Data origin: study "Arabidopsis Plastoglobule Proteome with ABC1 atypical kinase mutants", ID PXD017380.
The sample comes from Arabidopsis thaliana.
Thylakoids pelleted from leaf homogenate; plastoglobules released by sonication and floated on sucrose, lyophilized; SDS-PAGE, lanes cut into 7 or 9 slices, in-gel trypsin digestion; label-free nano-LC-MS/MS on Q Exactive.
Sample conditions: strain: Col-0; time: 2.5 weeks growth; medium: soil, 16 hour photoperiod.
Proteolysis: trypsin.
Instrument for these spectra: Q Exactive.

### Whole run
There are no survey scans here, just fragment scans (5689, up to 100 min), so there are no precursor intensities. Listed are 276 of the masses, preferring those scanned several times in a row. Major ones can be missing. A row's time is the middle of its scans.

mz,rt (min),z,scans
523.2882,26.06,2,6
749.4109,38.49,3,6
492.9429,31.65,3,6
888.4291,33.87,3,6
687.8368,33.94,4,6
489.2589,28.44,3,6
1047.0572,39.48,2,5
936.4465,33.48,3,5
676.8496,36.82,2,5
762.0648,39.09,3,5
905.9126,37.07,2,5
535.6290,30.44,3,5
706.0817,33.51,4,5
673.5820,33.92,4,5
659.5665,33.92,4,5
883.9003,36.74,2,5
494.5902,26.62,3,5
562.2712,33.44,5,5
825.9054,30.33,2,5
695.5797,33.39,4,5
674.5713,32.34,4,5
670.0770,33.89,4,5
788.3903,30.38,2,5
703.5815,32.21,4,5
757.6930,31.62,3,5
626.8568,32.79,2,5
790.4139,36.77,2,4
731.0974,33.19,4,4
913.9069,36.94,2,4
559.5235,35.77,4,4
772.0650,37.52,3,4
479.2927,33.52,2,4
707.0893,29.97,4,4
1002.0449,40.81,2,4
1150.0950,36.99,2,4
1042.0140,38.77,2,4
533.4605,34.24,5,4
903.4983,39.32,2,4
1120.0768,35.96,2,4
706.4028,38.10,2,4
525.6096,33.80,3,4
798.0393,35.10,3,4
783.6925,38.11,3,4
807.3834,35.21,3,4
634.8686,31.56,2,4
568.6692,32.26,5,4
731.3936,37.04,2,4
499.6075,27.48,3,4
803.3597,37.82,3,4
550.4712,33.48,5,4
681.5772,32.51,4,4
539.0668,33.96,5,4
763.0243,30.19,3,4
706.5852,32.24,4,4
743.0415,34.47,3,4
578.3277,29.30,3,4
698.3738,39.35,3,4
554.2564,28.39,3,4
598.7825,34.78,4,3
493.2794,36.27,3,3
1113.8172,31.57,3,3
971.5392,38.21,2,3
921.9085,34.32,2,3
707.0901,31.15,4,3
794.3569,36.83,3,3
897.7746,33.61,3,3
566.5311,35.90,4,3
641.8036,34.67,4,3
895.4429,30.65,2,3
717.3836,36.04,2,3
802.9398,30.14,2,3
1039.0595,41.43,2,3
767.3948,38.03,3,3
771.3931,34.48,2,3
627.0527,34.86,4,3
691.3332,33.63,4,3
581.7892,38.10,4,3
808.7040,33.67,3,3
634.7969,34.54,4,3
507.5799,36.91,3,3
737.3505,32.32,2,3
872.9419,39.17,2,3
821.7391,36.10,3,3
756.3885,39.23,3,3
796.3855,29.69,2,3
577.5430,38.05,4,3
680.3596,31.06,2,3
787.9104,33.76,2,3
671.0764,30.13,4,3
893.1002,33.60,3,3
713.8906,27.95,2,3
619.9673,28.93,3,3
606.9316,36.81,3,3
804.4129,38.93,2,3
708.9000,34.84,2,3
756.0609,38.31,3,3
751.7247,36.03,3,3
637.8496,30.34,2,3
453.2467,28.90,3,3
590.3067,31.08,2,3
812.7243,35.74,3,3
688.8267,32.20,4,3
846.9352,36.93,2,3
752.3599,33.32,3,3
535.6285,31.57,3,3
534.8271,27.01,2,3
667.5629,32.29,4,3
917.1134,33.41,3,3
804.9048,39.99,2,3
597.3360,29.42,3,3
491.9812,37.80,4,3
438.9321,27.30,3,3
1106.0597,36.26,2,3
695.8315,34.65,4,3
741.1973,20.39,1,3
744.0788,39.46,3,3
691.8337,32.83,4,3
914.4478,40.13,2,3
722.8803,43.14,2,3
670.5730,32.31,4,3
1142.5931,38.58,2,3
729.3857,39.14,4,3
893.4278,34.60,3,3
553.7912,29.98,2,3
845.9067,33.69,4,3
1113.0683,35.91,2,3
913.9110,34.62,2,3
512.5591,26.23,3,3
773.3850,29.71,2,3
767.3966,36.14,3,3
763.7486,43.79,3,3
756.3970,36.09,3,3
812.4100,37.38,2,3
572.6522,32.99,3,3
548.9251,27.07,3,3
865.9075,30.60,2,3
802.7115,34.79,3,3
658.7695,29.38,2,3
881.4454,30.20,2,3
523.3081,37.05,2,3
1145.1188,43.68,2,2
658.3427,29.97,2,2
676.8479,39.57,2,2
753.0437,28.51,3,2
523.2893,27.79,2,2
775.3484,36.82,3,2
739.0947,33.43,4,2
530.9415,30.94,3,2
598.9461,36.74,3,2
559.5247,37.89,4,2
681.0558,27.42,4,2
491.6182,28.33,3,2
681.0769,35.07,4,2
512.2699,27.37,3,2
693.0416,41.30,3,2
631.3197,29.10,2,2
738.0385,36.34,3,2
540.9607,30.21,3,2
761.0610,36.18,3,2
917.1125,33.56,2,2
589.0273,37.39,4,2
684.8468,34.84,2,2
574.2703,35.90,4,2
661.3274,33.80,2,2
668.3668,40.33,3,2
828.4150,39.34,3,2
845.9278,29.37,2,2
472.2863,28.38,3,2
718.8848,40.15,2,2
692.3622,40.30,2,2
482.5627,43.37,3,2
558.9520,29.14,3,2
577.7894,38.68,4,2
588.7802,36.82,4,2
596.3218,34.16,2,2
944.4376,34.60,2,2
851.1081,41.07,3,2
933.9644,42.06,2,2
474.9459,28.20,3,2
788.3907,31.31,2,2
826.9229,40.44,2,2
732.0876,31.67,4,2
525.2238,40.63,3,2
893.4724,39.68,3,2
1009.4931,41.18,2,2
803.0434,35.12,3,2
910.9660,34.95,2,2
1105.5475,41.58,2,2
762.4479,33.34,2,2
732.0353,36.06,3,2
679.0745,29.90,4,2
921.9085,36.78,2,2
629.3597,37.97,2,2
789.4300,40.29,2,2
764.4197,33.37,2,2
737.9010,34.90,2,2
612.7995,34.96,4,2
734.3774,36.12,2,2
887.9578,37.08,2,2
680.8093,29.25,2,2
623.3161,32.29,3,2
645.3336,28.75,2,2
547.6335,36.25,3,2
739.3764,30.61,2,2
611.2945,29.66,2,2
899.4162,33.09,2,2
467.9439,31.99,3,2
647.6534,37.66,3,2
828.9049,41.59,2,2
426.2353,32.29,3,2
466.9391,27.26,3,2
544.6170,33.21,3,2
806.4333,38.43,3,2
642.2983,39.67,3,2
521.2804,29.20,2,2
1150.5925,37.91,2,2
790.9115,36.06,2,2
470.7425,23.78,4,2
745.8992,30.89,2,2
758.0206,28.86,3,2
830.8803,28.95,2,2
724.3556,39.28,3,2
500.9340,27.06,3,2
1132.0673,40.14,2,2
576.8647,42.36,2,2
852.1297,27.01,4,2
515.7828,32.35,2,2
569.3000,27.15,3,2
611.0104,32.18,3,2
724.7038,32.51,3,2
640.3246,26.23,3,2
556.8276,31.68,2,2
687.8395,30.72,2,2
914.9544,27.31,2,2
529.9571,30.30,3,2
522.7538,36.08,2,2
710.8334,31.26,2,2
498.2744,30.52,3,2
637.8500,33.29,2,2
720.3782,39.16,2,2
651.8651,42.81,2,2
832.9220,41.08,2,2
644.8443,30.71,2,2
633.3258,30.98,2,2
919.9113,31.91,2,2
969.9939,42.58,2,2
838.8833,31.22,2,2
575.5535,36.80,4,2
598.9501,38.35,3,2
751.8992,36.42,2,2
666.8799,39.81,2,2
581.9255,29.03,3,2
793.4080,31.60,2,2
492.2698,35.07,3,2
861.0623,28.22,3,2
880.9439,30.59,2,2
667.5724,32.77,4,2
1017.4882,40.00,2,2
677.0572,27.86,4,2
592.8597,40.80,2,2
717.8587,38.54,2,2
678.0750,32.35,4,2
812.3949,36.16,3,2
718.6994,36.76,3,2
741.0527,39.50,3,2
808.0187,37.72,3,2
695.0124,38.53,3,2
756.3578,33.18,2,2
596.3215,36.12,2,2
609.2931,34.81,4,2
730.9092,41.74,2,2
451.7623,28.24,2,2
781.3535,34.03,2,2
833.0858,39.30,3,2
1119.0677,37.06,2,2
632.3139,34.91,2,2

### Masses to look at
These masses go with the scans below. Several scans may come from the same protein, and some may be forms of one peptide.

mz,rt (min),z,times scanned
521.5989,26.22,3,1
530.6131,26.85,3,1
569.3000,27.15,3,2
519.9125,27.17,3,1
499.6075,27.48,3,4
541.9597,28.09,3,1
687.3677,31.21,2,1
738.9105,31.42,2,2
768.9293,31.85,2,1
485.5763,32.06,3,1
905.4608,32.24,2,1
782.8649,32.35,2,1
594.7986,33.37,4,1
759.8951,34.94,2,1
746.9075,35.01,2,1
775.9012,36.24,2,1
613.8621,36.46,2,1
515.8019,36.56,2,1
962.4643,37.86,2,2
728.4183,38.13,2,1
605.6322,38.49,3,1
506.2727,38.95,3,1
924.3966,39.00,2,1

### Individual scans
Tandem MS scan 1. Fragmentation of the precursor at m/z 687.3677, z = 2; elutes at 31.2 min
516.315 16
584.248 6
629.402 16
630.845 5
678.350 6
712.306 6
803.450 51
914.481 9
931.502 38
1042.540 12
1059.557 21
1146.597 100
Best candidate: NLSQQC(pam)LNALAK (90%)
Assignments: 516.315 [y5], 629.402 [y6], 678.350 [p-18^2], 803.450 [y7], 914.481 [y8-17], 931.502 [y8], 1042.540 [y9-17], 1059.557 [y9], 1146.597 [y10]

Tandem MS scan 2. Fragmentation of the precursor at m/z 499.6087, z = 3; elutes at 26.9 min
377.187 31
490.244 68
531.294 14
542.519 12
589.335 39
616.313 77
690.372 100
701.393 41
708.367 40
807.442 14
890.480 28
Best candidate: LVHQETVTVIDSR (90%)
Assignments: 589.335 [y5], 690.372 [y6], 708.367 [b6], 807.442 [b7], 890.480 [y8]

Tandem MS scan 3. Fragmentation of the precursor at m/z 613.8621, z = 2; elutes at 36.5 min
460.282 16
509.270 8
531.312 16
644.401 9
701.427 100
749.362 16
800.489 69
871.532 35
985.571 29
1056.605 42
Best candidate: GIANAVGLALAEK (99%)
Assignments: 460.282 [y4], 509.270 [b6-17], 531.312 [y5], 644.401 [y6], 701.427 [y7], 800.489 [y8], 871.532 [y9], 985.571 [y10], 1056.605 [y11]

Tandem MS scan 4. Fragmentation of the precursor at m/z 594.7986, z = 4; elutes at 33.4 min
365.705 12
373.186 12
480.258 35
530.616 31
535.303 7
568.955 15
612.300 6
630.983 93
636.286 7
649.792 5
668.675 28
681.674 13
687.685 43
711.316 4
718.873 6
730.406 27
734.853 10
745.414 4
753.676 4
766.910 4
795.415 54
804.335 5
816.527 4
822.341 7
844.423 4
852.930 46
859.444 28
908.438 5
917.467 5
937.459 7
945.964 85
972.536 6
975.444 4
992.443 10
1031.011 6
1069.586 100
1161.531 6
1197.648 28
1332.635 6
Best candidate: DSIGLGEDGPTHQPIEHIASFR (99%)
Assignments: 365.705 [y6^2], 480.258 [y4], 530.616 [y14^3], 535.303 [y9^2], 568.955 [y15^3], 630.983 [y17^3], 668.675 [y18^3], 687.685 [y19^3], 730.406 [y6], 766.910 [y13^2], 795.415 [y14^2], 844.423 [y15-17^2], 852.930 [y15^2], 859.444 [y7], 908.438 [y16-18^2], 917.467 [y16^2], 937.459 [y17-17^2], 945.964 [y17^2], 972.536 [y8], 1031.011 [y19^2], 1069.586 [y9], 1161.531 [b12-18], 1197.648 [y10]

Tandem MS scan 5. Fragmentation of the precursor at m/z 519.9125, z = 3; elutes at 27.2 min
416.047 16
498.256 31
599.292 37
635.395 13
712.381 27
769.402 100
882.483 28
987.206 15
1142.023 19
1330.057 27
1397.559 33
Best candidate: SGEDADTLGLTGHER (90%)
Assignments: 599.292 [y5], 712.381 [y6], 769.402 [y7], 882.483 [y8]

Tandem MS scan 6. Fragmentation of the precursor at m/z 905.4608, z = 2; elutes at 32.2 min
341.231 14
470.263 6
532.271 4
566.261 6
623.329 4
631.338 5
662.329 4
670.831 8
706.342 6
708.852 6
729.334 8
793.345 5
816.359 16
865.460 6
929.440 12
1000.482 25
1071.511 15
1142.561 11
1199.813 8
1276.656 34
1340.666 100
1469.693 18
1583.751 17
Best candidate: IINEPTAAALSYGM(ox)TNK (99%)
Assignments: 470.263 [b4], 566.261 [y5], 662.329 [y13-17^2], 670.831 [y13^2], 729.334 [y6], 816.359 [y7], 929.440 [y8], 1000.482 [y9], 1071.511 [y10], 1142.561 [y11], 1276.656 [y13-64], 1340.666 [y13], 1469.693 [y14], 1583.751 [y15]

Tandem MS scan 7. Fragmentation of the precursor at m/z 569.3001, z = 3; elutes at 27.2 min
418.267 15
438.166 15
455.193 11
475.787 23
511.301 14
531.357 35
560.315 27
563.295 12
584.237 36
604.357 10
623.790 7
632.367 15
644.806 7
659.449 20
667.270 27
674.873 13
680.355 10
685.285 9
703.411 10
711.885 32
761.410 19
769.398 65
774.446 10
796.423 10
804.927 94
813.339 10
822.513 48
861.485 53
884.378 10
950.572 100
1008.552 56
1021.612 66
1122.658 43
Best candidate: PADGNETAGAYKIAVTK (99%)
Assignments: 418.267 [y4], 438.166 [b5-17], 455.193 [b5], 475.787 [y9^2], 511.301 [y10^2], 531.357 [y5], 563.295 [p-18^3], 584.237 [b6], 644.806 [b13^2], 659.449 [y6], 667.270 [b7-18], 674.873 [y13-17^2], 685.285 [b7], 711.885 [y14^2], 769.398 [y15^2], 804.927 [y16^2], 813.339 [b9], 822.513 [y7], 884.378 [b10], 950.572 [y9], 1021.612 [y10], 1122.658 [y11]

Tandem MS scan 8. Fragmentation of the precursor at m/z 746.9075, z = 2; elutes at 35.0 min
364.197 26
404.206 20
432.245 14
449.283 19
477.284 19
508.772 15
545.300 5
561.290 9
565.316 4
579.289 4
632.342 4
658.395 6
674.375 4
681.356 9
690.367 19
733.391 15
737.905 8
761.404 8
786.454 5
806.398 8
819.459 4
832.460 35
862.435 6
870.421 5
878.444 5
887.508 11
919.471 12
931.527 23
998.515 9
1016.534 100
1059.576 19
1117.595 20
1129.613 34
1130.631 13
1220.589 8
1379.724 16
Best candidate: LPH(ox)LPGTSIEGVEK (40%) or LP(ox)HLPGTSIEGVEK (35%)
Assignments (first sequence): 364.197 [b3], 432.245 [y4], 477.284 [b4], 508.772 [y10^2], 561.290 [y5], 565.316 [y11^2], 674.375 [y6], 681.356 [y13-18^2], 690.367 [y13^2], 737.905 [p-18^2], 761.404 [y7], 862.435 [y8], 919.471 [y9], 998.515 [y10-18], 1016.534 [y10], 1129.613 [y11], 1379.724 [y13]

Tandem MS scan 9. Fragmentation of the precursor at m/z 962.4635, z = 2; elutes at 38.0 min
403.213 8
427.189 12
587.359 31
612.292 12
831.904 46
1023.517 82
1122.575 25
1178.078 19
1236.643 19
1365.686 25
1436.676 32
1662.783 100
Best candidate: NFPEAENVSAYDGLELR (90%)
Assignments: 587.359 [y5], 831.904 [y15^2], 1023.517 [y9], 1122.575 [y10], 1236.643 [y11], 1365.686 [y12], 1436.676 [y13], 1662.783 [y15]

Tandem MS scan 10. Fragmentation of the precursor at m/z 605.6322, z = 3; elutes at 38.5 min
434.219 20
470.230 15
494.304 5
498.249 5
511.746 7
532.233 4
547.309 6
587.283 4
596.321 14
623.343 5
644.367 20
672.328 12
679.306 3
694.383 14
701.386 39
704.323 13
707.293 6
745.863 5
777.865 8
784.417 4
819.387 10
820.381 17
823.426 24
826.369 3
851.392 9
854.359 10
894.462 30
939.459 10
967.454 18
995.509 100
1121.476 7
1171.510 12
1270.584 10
Best candidate: unknown

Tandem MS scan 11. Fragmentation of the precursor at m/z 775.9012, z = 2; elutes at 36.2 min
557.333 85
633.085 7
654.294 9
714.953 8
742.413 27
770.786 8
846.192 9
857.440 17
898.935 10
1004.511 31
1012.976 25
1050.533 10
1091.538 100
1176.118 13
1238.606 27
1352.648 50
Best candidate: VVNFSFDGQPAELK (99%)
Assignments: 557.333 [y5], 742.413 [y7], 857.440 [y8], 1004.511 [y9], 1091.538 [y10], 1238.606 [y11], 1352.648 [y12]

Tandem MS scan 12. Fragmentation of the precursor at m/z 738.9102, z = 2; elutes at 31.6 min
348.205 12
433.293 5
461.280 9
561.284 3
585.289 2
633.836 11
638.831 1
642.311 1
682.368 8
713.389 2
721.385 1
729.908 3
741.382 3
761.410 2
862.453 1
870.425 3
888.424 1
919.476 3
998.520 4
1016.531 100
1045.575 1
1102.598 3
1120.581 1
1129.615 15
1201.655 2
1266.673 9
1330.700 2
Best candidate: LPHLPGTSIEGVEK (99%)
Assignments: 348.205 [b3], 433.293 [a4], 461.280 [b4], 561.284 [y5], 585.289 [internal-PGTSIE], 633.836 [y12^2], 682.368 [y13^2], 729.908 [p-18^2], 761.410 [y7], 862.453 [y8], 919.476 [y9], 998.520 [y10-18], 1016.531 [y10], 1045.575 [b10], 1102.598 [b11], 1129.615 [y11], 1201.655 [b12], 1266.673 [y12], 1330.700 [b13]

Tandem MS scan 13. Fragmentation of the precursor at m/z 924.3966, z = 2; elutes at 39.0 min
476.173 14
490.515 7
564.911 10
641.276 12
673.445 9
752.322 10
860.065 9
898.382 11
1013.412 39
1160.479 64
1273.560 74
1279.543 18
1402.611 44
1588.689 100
Best candidate: VC(cam)WELFDEQSDEYK (99%)
Assignments: 641.276 [y5], 898.382 [y7], 1013.412 [y8], 1160.479 [y9], 1273.560 [y10], 1402.611 [y11], 1588.689 [y12]

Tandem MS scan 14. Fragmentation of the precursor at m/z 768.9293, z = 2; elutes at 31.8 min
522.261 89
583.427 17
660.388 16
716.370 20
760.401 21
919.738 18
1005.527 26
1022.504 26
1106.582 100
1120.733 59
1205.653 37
Best candidate: AFLVTNQLKPYDK (90%)
Assignments: 522.261 [y4], 760.401 [p-17^2], 1005.527 [y8], 1106.582 [y9], 1205.653 [y10]

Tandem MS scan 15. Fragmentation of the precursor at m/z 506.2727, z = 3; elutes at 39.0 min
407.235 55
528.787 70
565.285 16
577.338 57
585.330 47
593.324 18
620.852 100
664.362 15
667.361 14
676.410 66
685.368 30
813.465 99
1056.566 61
Best candidate: FEALGWHVIW(diox)VK (85%)
Assignments: 407.235 [y6^2], 528.787 [y8^2], 577.338 [y4], 585.330 [y9^2], 620.852 [y10^2], 676.410 [y5], 685.368 [y11^2], 813.465 [y6], 1056.566 [y8]

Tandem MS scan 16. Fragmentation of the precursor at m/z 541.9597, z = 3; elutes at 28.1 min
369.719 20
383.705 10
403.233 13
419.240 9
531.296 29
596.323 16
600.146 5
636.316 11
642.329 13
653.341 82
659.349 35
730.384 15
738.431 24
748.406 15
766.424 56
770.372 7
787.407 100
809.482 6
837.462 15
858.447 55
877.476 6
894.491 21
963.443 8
Best candidate: QRPVDGLAGAQQDLR (99%)
Assignments: 403.233 [y3], 419.240 [b8^2], 531.296 [y4], 596.323 [b5], 636.316 [b6-17], 642.329 [y5-17], 653.341 [b6], 659.349 [y5], 730.384 [y6], 738.431 [a7], 748.406 [y14^2], 766.424 [b7], 770.372 [y7-17], 787.407 [y7], 837.462 [b8], 858.447 [y8], 894.491 [b9]

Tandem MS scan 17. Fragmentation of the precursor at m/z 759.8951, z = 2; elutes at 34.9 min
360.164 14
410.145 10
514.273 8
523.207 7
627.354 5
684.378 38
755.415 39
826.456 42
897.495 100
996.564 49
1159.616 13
Best candidate: LDMYVAAAGINPQR (99%)
Assignments: 360.164 [b3], 514.273 [y4], 627.354 [y5], 684.378 [y6], 755.415 [y7], 826.456 [y8], 897.495 [y9], 996.564 [y10], 1159.616 [y11]

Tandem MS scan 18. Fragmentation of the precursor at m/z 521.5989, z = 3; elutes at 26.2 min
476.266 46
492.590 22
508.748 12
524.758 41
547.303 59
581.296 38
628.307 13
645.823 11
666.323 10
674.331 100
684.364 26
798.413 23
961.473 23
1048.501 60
Best candidate: SKGELSYNHALGMR (99%)
Assignments: 476.266 [y4], 492.590 [y13^3], 508.748 [b9^2], 524.758 [y9^2], 547.303 [y5], 581.296 [y10^2], 645.823 [y11^2], 674.331 [y12^2], 684.364 [y6], 798.413 [y7], 961.473 [y8], 1048.501 [y9]

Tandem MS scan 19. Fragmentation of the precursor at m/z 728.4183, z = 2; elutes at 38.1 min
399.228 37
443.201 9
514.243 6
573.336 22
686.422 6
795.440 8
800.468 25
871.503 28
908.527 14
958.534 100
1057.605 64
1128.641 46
Best candidate: DVLAVSANLPTLSR (99%)
Assignments: 399.228 [b4], 573.336 [y5], 686.422 [y6], 800.468 [y7], 871.503 [y8], 958.534 [y9], 1057.605 [y10], 1128.641 [y11]

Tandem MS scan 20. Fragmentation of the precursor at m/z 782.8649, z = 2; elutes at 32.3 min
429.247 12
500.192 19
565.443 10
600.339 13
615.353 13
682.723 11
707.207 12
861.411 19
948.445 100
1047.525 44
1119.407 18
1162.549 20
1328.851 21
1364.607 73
Best candidate: SLDSDVSDMSVNAPK (99%)
Assignments: 429.247 [y4], 500.192 [b5-18], 615.353 [y6], 861.411 [y8], 948.445 [y9], 1047.525 [y10], 1162.549 [y11], 1364.607 [y13]

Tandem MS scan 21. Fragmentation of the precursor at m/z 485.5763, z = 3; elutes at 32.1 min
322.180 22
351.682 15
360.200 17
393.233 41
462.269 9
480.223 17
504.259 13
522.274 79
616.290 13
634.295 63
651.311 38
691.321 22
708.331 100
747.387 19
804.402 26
Best candidate: GPHGIGDLGEEAFR (90%)
Assignments: 504.259 [y4-18], 522.274 [y4], 616.290 [b7-18], 634.295 [b7], 651.311 [y5], 708.331 [y6], 747.387 [b8], 804.402 [b9]

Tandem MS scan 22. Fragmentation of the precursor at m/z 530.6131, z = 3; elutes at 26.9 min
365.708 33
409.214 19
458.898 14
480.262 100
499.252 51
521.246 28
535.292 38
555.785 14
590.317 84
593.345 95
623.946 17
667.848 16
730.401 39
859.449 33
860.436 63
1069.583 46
Relative to scan 4, this peptide measures about 786.35 Da lighter. Recurring here: that scan's y4, y6, y6^2, y7, y9 and y9^2.
Best candidate: GPTHQPIEHIASFR (99%)
Assignments: 365.708 [y6^2], 409.214 [y3], 480.262 [y4], 499.252 [b9^2], 521.246 [b5], 535.292 [y9^2], 555.785 [b10^2], 590.317 [y10-18^2], 593.345 [y5], 667.848 [y11^2], 730.401 [y6], 859.449 [y7], 860.436 [b8], 1069.583 [y9]

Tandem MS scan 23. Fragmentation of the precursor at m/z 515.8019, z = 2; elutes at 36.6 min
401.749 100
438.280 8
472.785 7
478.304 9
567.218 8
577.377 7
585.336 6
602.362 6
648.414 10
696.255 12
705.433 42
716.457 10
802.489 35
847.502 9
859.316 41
Best candidate: LDPGAVLFAK (99%)
Assignments: 401.749 [y8^2], 478.304 [y4], 577.377 [y5], 648.414 [y6], 705.433 [y7], 802.489 [y8]

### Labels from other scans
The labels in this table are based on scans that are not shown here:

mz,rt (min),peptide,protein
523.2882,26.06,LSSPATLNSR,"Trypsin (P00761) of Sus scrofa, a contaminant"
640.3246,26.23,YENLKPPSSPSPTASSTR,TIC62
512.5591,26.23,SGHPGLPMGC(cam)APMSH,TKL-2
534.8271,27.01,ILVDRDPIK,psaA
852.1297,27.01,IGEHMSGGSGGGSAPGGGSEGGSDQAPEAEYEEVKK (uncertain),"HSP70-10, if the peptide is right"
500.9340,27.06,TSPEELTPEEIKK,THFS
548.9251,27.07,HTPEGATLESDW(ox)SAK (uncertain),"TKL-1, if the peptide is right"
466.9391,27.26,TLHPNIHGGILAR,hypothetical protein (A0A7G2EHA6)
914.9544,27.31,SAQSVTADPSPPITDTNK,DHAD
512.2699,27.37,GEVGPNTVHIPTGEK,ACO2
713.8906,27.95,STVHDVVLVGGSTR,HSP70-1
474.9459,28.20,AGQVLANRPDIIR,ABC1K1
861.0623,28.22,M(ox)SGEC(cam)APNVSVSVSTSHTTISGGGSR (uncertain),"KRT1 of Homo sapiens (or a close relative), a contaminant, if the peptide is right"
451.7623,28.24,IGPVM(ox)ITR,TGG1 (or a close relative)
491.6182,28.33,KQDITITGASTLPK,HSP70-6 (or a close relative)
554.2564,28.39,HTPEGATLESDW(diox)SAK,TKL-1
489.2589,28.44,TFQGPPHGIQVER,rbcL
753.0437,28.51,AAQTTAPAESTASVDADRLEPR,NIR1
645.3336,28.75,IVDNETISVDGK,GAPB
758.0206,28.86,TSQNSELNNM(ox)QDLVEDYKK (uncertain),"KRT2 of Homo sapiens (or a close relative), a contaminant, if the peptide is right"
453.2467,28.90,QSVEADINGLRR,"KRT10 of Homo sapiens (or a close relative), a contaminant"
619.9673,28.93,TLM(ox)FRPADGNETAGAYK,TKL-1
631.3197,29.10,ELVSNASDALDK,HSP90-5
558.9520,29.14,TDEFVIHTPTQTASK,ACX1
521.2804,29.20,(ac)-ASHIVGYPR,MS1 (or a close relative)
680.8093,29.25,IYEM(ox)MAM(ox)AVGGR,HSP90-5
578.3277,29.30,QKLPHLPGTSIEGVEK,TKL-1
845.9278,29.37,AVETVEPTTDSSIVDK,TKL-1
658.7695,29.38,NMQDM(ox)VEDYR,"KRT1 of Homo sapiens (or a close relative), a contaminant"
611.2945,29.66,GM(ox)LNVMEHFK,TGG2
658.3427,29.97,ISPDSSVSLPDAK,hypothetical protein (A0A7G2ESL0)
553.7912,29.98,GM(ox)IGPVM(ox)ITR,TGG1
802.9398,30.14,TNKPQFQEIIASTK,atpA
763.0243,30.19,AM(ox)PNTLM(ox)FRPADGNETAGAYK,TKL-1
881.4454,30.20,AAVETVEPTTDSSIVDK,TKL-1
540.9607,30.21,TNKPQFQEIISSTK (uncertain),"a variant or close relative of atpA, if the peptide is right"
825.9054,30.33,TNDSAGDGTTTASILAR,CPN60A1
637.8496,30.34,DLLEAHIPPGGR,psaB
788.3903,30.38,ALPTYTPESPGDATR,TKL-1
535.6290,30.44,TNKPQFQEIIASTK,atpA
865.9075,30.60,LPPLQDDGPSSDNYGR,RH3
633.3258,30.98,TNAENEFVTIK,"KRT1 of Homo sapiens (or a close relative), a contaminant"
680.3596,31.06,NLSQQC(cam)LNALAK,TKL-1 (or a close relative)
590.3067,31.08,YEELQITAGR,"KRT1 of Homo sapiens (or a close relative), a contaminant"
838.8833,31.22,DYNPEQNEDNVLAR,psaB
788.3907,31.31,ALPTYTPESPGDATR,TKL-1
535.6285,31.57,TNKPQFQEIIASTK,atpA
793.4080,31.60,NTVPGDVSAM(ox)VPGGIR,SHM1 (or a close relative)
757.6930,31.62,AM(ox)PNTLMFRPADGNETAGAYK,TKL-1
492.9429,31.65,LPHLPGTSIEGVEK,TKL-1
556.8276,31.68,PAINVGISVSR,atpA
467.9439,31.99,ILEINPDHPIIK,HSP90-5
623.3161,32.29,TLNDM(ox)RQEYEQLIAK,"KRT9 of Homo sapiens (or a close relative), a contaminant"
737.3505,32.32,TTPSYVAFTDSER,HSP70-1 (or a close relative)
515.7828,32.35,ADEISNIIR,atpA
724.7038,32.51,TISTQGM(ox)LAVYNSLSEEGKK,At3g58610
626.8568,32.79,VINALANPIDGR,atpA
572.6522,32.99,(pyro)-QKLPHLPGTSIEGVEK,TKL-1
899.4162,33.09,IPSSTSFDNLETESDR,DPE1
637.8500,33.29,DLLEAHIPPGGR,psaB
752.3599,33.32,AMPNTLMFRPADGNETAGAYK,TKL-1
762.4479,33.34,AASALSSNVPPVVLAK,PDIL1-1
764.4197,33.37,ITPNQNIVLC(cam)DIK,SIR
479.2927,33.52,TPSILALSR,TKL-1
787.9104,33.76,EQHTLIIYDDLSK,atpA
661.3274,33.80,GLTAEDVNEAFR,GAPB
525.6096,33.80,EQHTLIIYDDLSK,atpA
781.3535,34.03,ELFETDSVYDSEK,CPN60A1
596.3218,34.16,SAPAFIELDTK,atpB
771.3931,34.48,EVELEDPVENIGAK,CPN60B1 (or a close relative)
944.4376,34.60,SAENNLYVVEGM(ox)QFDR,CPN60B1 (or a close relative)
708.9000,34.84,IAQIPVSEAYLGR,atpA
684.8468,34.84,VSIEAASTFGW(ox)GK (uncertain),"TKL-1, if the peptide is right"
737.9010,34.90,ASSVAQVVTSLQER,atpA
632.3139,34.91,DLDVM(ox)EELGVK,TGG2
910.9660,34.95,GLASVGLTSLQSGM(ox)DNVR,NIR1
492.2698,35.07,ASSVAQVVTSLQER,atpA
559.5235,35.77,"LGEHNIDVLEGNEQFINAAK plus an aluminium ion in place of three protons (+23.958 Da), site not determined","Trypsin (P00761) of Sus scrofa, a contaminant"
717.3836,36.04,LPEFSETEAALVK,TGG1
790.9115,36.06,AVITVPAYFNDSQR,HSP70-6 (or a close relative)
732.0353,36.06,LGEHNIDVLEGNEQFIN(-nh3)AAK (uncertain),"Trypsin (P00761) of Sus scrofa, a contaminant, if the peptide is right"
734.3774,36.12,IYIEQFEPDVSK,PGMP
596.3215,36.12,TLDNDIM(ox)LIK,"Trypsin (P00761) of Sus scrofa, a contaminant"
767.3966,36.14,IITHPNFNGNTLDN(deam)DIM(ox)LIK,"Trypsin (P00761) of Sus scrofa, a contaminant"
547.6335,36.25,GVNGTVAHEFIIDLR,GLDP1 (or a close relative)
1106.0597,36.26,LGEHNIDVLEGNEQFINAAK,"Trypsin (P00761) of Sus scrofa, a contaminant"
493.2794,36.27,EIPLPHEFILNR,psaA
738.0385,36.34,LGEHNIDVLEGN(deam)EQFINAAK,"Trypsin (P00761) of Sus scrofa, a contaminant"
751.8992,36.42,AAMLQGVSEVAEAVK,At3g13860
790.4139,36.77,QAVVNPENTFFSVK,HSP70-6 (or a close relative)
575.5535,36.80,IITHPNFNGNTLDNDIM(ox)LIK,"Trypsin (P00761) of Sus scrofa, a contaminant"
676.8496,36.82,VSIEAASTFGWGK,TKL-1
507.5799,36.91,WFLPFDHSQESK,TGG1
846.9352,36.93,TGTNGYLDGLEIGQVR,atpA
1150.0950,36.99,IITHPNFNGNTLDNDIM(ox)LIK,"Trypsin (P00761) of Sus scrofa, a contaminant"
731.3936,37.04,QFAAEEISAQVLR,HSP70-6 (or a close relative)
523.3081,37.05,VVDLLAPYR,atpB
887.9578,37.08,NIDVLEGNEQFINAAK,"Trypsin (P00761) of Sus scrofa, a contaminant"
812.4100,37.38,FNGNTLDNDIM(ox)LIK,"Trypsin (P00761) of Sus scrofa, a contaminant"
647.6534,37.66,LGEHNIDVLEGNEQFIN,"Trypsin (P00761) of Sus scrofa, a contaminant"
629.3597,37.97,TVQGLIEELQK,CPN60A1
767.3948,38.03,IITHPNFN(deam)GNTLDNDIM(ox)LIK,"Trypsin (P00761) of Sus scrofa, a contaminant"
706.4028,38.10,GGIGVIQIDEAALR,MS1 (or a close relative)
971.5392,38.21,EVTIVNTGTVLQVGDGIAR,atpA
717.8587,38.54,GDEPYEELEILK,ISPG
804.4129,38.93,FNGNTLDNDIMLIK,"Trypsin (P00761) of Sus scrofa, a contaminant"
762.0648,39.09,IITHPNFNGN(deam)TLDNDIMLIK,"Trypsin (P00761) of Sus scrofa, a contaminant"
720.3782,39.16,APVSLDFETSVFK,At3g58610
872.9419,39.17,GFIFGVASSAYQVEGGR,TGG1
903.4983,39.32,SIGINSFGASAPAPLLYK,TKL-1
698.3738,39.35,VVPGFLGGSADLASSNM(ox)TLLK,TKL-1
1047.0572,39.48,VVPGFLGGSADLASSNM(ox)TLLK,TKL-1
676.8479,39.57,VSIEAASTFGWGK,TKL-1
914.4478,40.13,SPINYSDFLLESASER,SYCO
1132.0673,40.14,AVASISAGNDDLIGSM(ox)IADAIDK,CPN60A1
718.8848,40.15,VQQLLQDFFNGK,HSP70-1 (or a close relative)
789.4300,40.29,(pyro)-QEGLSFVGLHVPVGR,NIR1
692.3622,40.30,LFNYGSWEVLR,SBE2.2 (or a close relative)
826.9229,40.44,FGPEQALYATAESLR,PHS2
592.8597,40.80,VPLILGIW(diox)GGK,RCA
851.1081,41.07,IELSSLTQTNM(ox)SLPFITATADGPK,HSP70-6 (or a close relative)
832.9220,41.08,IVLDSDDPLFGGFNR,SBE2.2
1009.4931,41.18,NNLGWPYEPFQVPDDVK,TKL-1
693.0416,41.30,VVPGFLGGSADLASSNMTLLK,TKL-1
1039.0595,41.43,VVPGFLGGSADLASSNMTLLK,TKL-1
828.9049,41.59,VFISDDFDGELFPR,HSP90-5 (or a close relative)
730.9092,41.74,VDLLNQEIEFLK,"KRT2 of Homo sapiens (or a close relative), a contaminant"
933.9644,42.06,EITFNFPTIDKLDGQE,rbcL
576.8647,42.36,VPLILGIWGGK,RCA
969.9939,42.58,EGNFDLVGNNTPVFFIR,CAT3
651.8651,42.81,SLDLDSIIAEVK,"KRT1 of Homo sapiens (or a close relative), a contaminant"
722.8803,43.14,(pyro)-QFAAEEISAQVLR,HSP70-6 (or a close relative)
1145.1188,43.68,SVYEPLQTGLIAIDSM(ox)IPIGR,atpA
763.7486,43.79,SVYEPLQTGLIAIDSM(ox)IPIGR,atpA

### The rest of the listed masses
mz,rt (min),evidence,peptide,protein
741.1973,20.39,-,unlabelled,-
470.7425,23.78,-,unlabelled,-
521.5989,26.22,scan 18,SKGELSYNHALGMR,LSF1
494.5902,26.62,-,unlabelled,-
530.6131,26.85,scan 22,GPTHQPIEHIASFR,TKL-1
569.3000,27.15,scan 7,PADGNETAGAYKIAVTK,TKL-1 (or a close relative)
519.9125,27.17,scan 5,SGEDADTLGLTGHER,ACO3
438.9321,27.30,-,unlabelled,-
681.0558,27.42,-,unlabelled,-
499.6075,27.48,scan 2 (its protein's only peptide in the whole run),LVHQETVTVIDSR,BIO3-BIO1 (rests on one peptide)
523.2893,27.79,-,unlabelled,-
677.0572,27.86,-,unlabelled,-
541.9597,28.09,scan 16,QRPVDGLAGAQQDLR,HCF173
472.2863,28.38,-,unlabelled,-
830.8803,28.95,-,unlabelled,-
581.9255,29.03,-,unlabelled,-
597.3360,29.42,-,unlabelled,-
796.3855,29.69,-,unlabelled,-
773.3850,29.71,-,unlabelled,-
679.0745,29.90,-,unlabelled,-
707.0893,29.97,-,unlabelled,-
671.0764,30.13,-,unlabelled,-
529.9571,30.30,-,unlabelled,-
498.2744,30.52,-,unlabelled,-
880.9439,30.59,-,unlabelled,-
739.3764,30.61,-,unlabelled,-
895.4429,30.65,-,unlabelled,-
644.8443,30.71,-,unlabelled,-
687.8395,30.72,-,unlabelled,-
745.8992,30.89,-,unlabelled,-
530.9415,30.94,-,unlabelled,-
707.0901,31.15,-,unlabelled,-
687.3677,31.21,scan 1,NLSQQC(pam)LNALAK,TKL-1 (or a close relative)
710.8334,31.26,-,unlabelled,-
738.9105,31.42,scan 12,LPHLPGTSIEGVEK,TKL-1
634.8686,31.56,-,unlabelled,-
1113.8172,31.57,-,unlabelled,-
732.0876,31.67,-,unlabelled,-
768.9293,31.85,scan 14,AFLVTNQLKPYDK,ZDS1
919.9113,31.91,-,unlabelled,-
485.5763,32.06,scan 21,GPHGIGDLGEEAFR,DPE1
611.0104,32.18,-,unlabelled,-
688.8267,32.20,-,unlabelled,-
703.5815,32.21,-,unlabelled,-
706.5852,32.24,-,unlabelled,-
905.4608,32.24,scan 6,IINEPTAAALSYGM(ox)TNK,HSP70-10
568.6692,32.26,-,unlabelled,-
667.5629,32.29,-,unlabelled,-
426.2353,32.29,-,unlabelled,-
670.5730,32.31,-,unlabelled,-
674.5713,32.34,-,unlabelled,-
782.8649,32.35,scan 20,SLDSDVSDMSVNAPK,ZDS1
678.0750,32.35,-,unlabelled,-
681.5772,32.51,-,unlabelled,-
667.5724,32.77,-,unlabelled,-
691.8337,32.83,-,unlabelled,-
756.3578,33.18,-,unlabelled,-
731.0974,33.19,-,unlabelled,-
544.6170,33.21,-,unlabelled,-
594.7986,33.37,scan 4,DSIGLGEDGPTHQPIEHIASFR,TKL-1
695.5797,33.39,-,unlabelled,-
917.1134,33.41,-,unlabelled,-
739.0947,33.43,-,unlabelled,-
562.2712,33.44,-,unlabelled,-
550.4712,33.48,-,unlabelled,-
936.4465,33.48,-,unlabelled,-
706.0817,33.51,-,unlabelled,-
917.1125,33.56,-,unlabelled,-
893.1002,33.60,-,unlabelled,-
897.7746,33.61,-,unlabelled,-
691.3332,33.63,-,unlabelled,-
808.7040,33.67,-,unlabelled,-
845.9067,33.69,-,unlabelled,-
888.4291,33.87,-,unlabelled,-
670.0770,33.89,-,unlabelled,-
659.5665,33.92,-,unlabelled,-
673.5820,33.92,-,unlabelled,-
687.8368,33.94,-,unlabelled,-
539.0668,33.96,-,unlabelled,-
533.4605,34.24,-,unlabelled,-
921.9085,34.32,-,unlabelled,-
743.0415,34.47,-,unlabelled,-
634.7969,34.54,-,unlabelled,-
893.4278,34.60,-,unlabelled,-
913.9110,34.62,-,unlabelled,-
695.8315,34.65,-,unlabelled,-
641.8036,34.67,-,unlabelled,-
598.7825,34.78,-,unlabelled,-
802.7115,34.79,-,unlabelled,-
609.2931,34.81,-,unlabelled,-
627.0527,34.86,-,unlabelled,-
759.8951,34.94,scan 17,LDMYVAAAGINPQR,NAD-ME2
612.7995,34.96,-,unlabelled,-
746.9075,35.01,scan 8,LPH(ox)LPGTSIEGVEK (only a guess),"TKL-1, if the peptide is right"
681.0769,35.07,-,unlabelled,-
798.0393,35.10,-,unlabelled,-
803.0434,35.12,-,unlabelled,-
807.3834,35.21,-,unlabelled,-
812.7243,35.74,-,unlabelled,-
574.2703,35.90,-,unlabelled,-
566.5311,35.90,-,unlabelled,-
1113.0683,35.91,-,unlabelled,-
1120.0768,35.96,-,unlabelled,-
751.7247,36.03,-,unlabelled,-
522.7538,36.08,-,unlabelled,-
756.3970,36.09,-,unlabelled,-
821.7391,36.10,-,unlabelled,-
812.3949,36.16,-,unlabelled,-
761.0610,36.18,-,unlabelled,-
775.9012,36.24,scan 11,VVNFSFDGQPAELK,ACO3
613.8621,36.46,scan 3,GIANAVGLALAEK,TKL-1 (or a close relative)
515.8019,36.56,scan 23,LDPGAVLFAK,NAD-ME2
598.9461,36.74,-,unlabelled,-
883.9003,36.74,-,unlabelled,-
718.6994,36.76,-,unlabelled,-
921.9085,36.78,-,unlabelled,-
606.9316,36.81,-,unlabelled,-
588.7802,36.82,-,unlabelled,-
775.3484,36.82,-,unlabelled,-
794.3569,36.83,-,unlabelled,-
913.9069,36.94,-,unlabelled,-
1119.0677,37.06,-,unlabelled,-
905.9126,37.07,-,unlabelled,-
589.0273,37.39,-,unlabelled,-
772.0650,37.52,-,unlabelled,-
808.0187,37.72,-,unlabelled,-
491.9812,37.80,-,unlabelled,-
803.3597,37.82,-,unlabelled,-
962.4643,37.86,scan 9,NFPEAENVSAYDGLELR,NAD(P)-binding Rossmann-fold superfamily protein (F4JRN8)
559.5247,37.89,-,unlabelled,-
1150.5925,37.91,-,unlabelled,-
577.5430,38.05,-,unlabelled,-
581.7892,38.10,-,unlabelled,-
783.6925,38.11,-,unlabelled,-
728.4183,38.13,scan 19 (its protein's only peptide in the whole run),DVLAVSANLPTLSR,PES2 (rests on one peptide)
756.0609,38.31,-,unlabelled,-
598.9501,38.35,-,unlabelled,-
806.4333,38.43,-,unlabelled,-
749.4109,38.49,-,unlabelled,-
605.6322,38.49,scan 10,unlabelled,-
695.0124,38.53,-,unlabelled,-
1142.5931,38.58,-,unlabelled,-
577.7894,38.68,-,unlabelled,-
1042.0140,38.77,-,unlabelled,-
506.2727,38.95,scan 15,FEALGWHVIW(diox)VK,TKL-1 (or a close relative)
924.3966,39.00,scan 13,VC(cam)WELFDEQSDEYK,TKL-1
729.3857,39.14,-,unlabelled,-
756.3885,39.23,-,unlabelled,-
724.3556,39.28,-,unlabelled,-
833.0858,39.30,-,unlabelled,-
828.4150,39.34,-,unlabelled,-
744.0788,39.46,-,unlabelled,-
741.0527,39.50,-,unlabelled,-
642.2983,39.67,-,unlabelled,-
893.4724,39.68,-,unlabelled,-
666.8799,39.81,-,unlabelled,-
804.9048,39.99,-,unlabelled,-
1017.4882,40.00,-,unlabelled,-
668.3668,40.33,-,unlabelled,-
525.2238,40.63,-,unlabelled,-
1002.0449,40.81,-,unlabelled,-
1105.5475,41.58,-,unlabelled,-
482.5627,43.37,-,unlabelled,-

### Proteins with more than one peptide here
- Scans 1, 3, 4, 7, 12, 13, 15 and 22: 8 peptides of Transketolase-1, chloroplastic (TKL-1, Q8RWV0). These scans cover residues 197-209, 283-294, 435-446, 540-561, 571-587, 601-614 and 662-675 of its 741 residues. 4 of the peptides could also come from a close relative. Scan 8 may belong here too.
- Scans 5 and 11: 2 peptides of Aconitate hydratase 3, mitochondrial (ACO3, Q9SIB9). These scans cover residues 508-521 and 917-931 of its 990 residues.
- Scans 14 and 20: 2 peptides of Zeta-carotene desaturase, chloroplastic/chromoplastic (ZDS1, Q38893). These scans cover residues 28-42 and 167-179 of its 558 residues.
- Scans 17 and 23: 2 peptides of NAD-dependent malic enzyme 2, mitochondrial (NAD-ME2, Q8L7K9). These scans cover residues 208-221 and 384-393 of its 607 residues.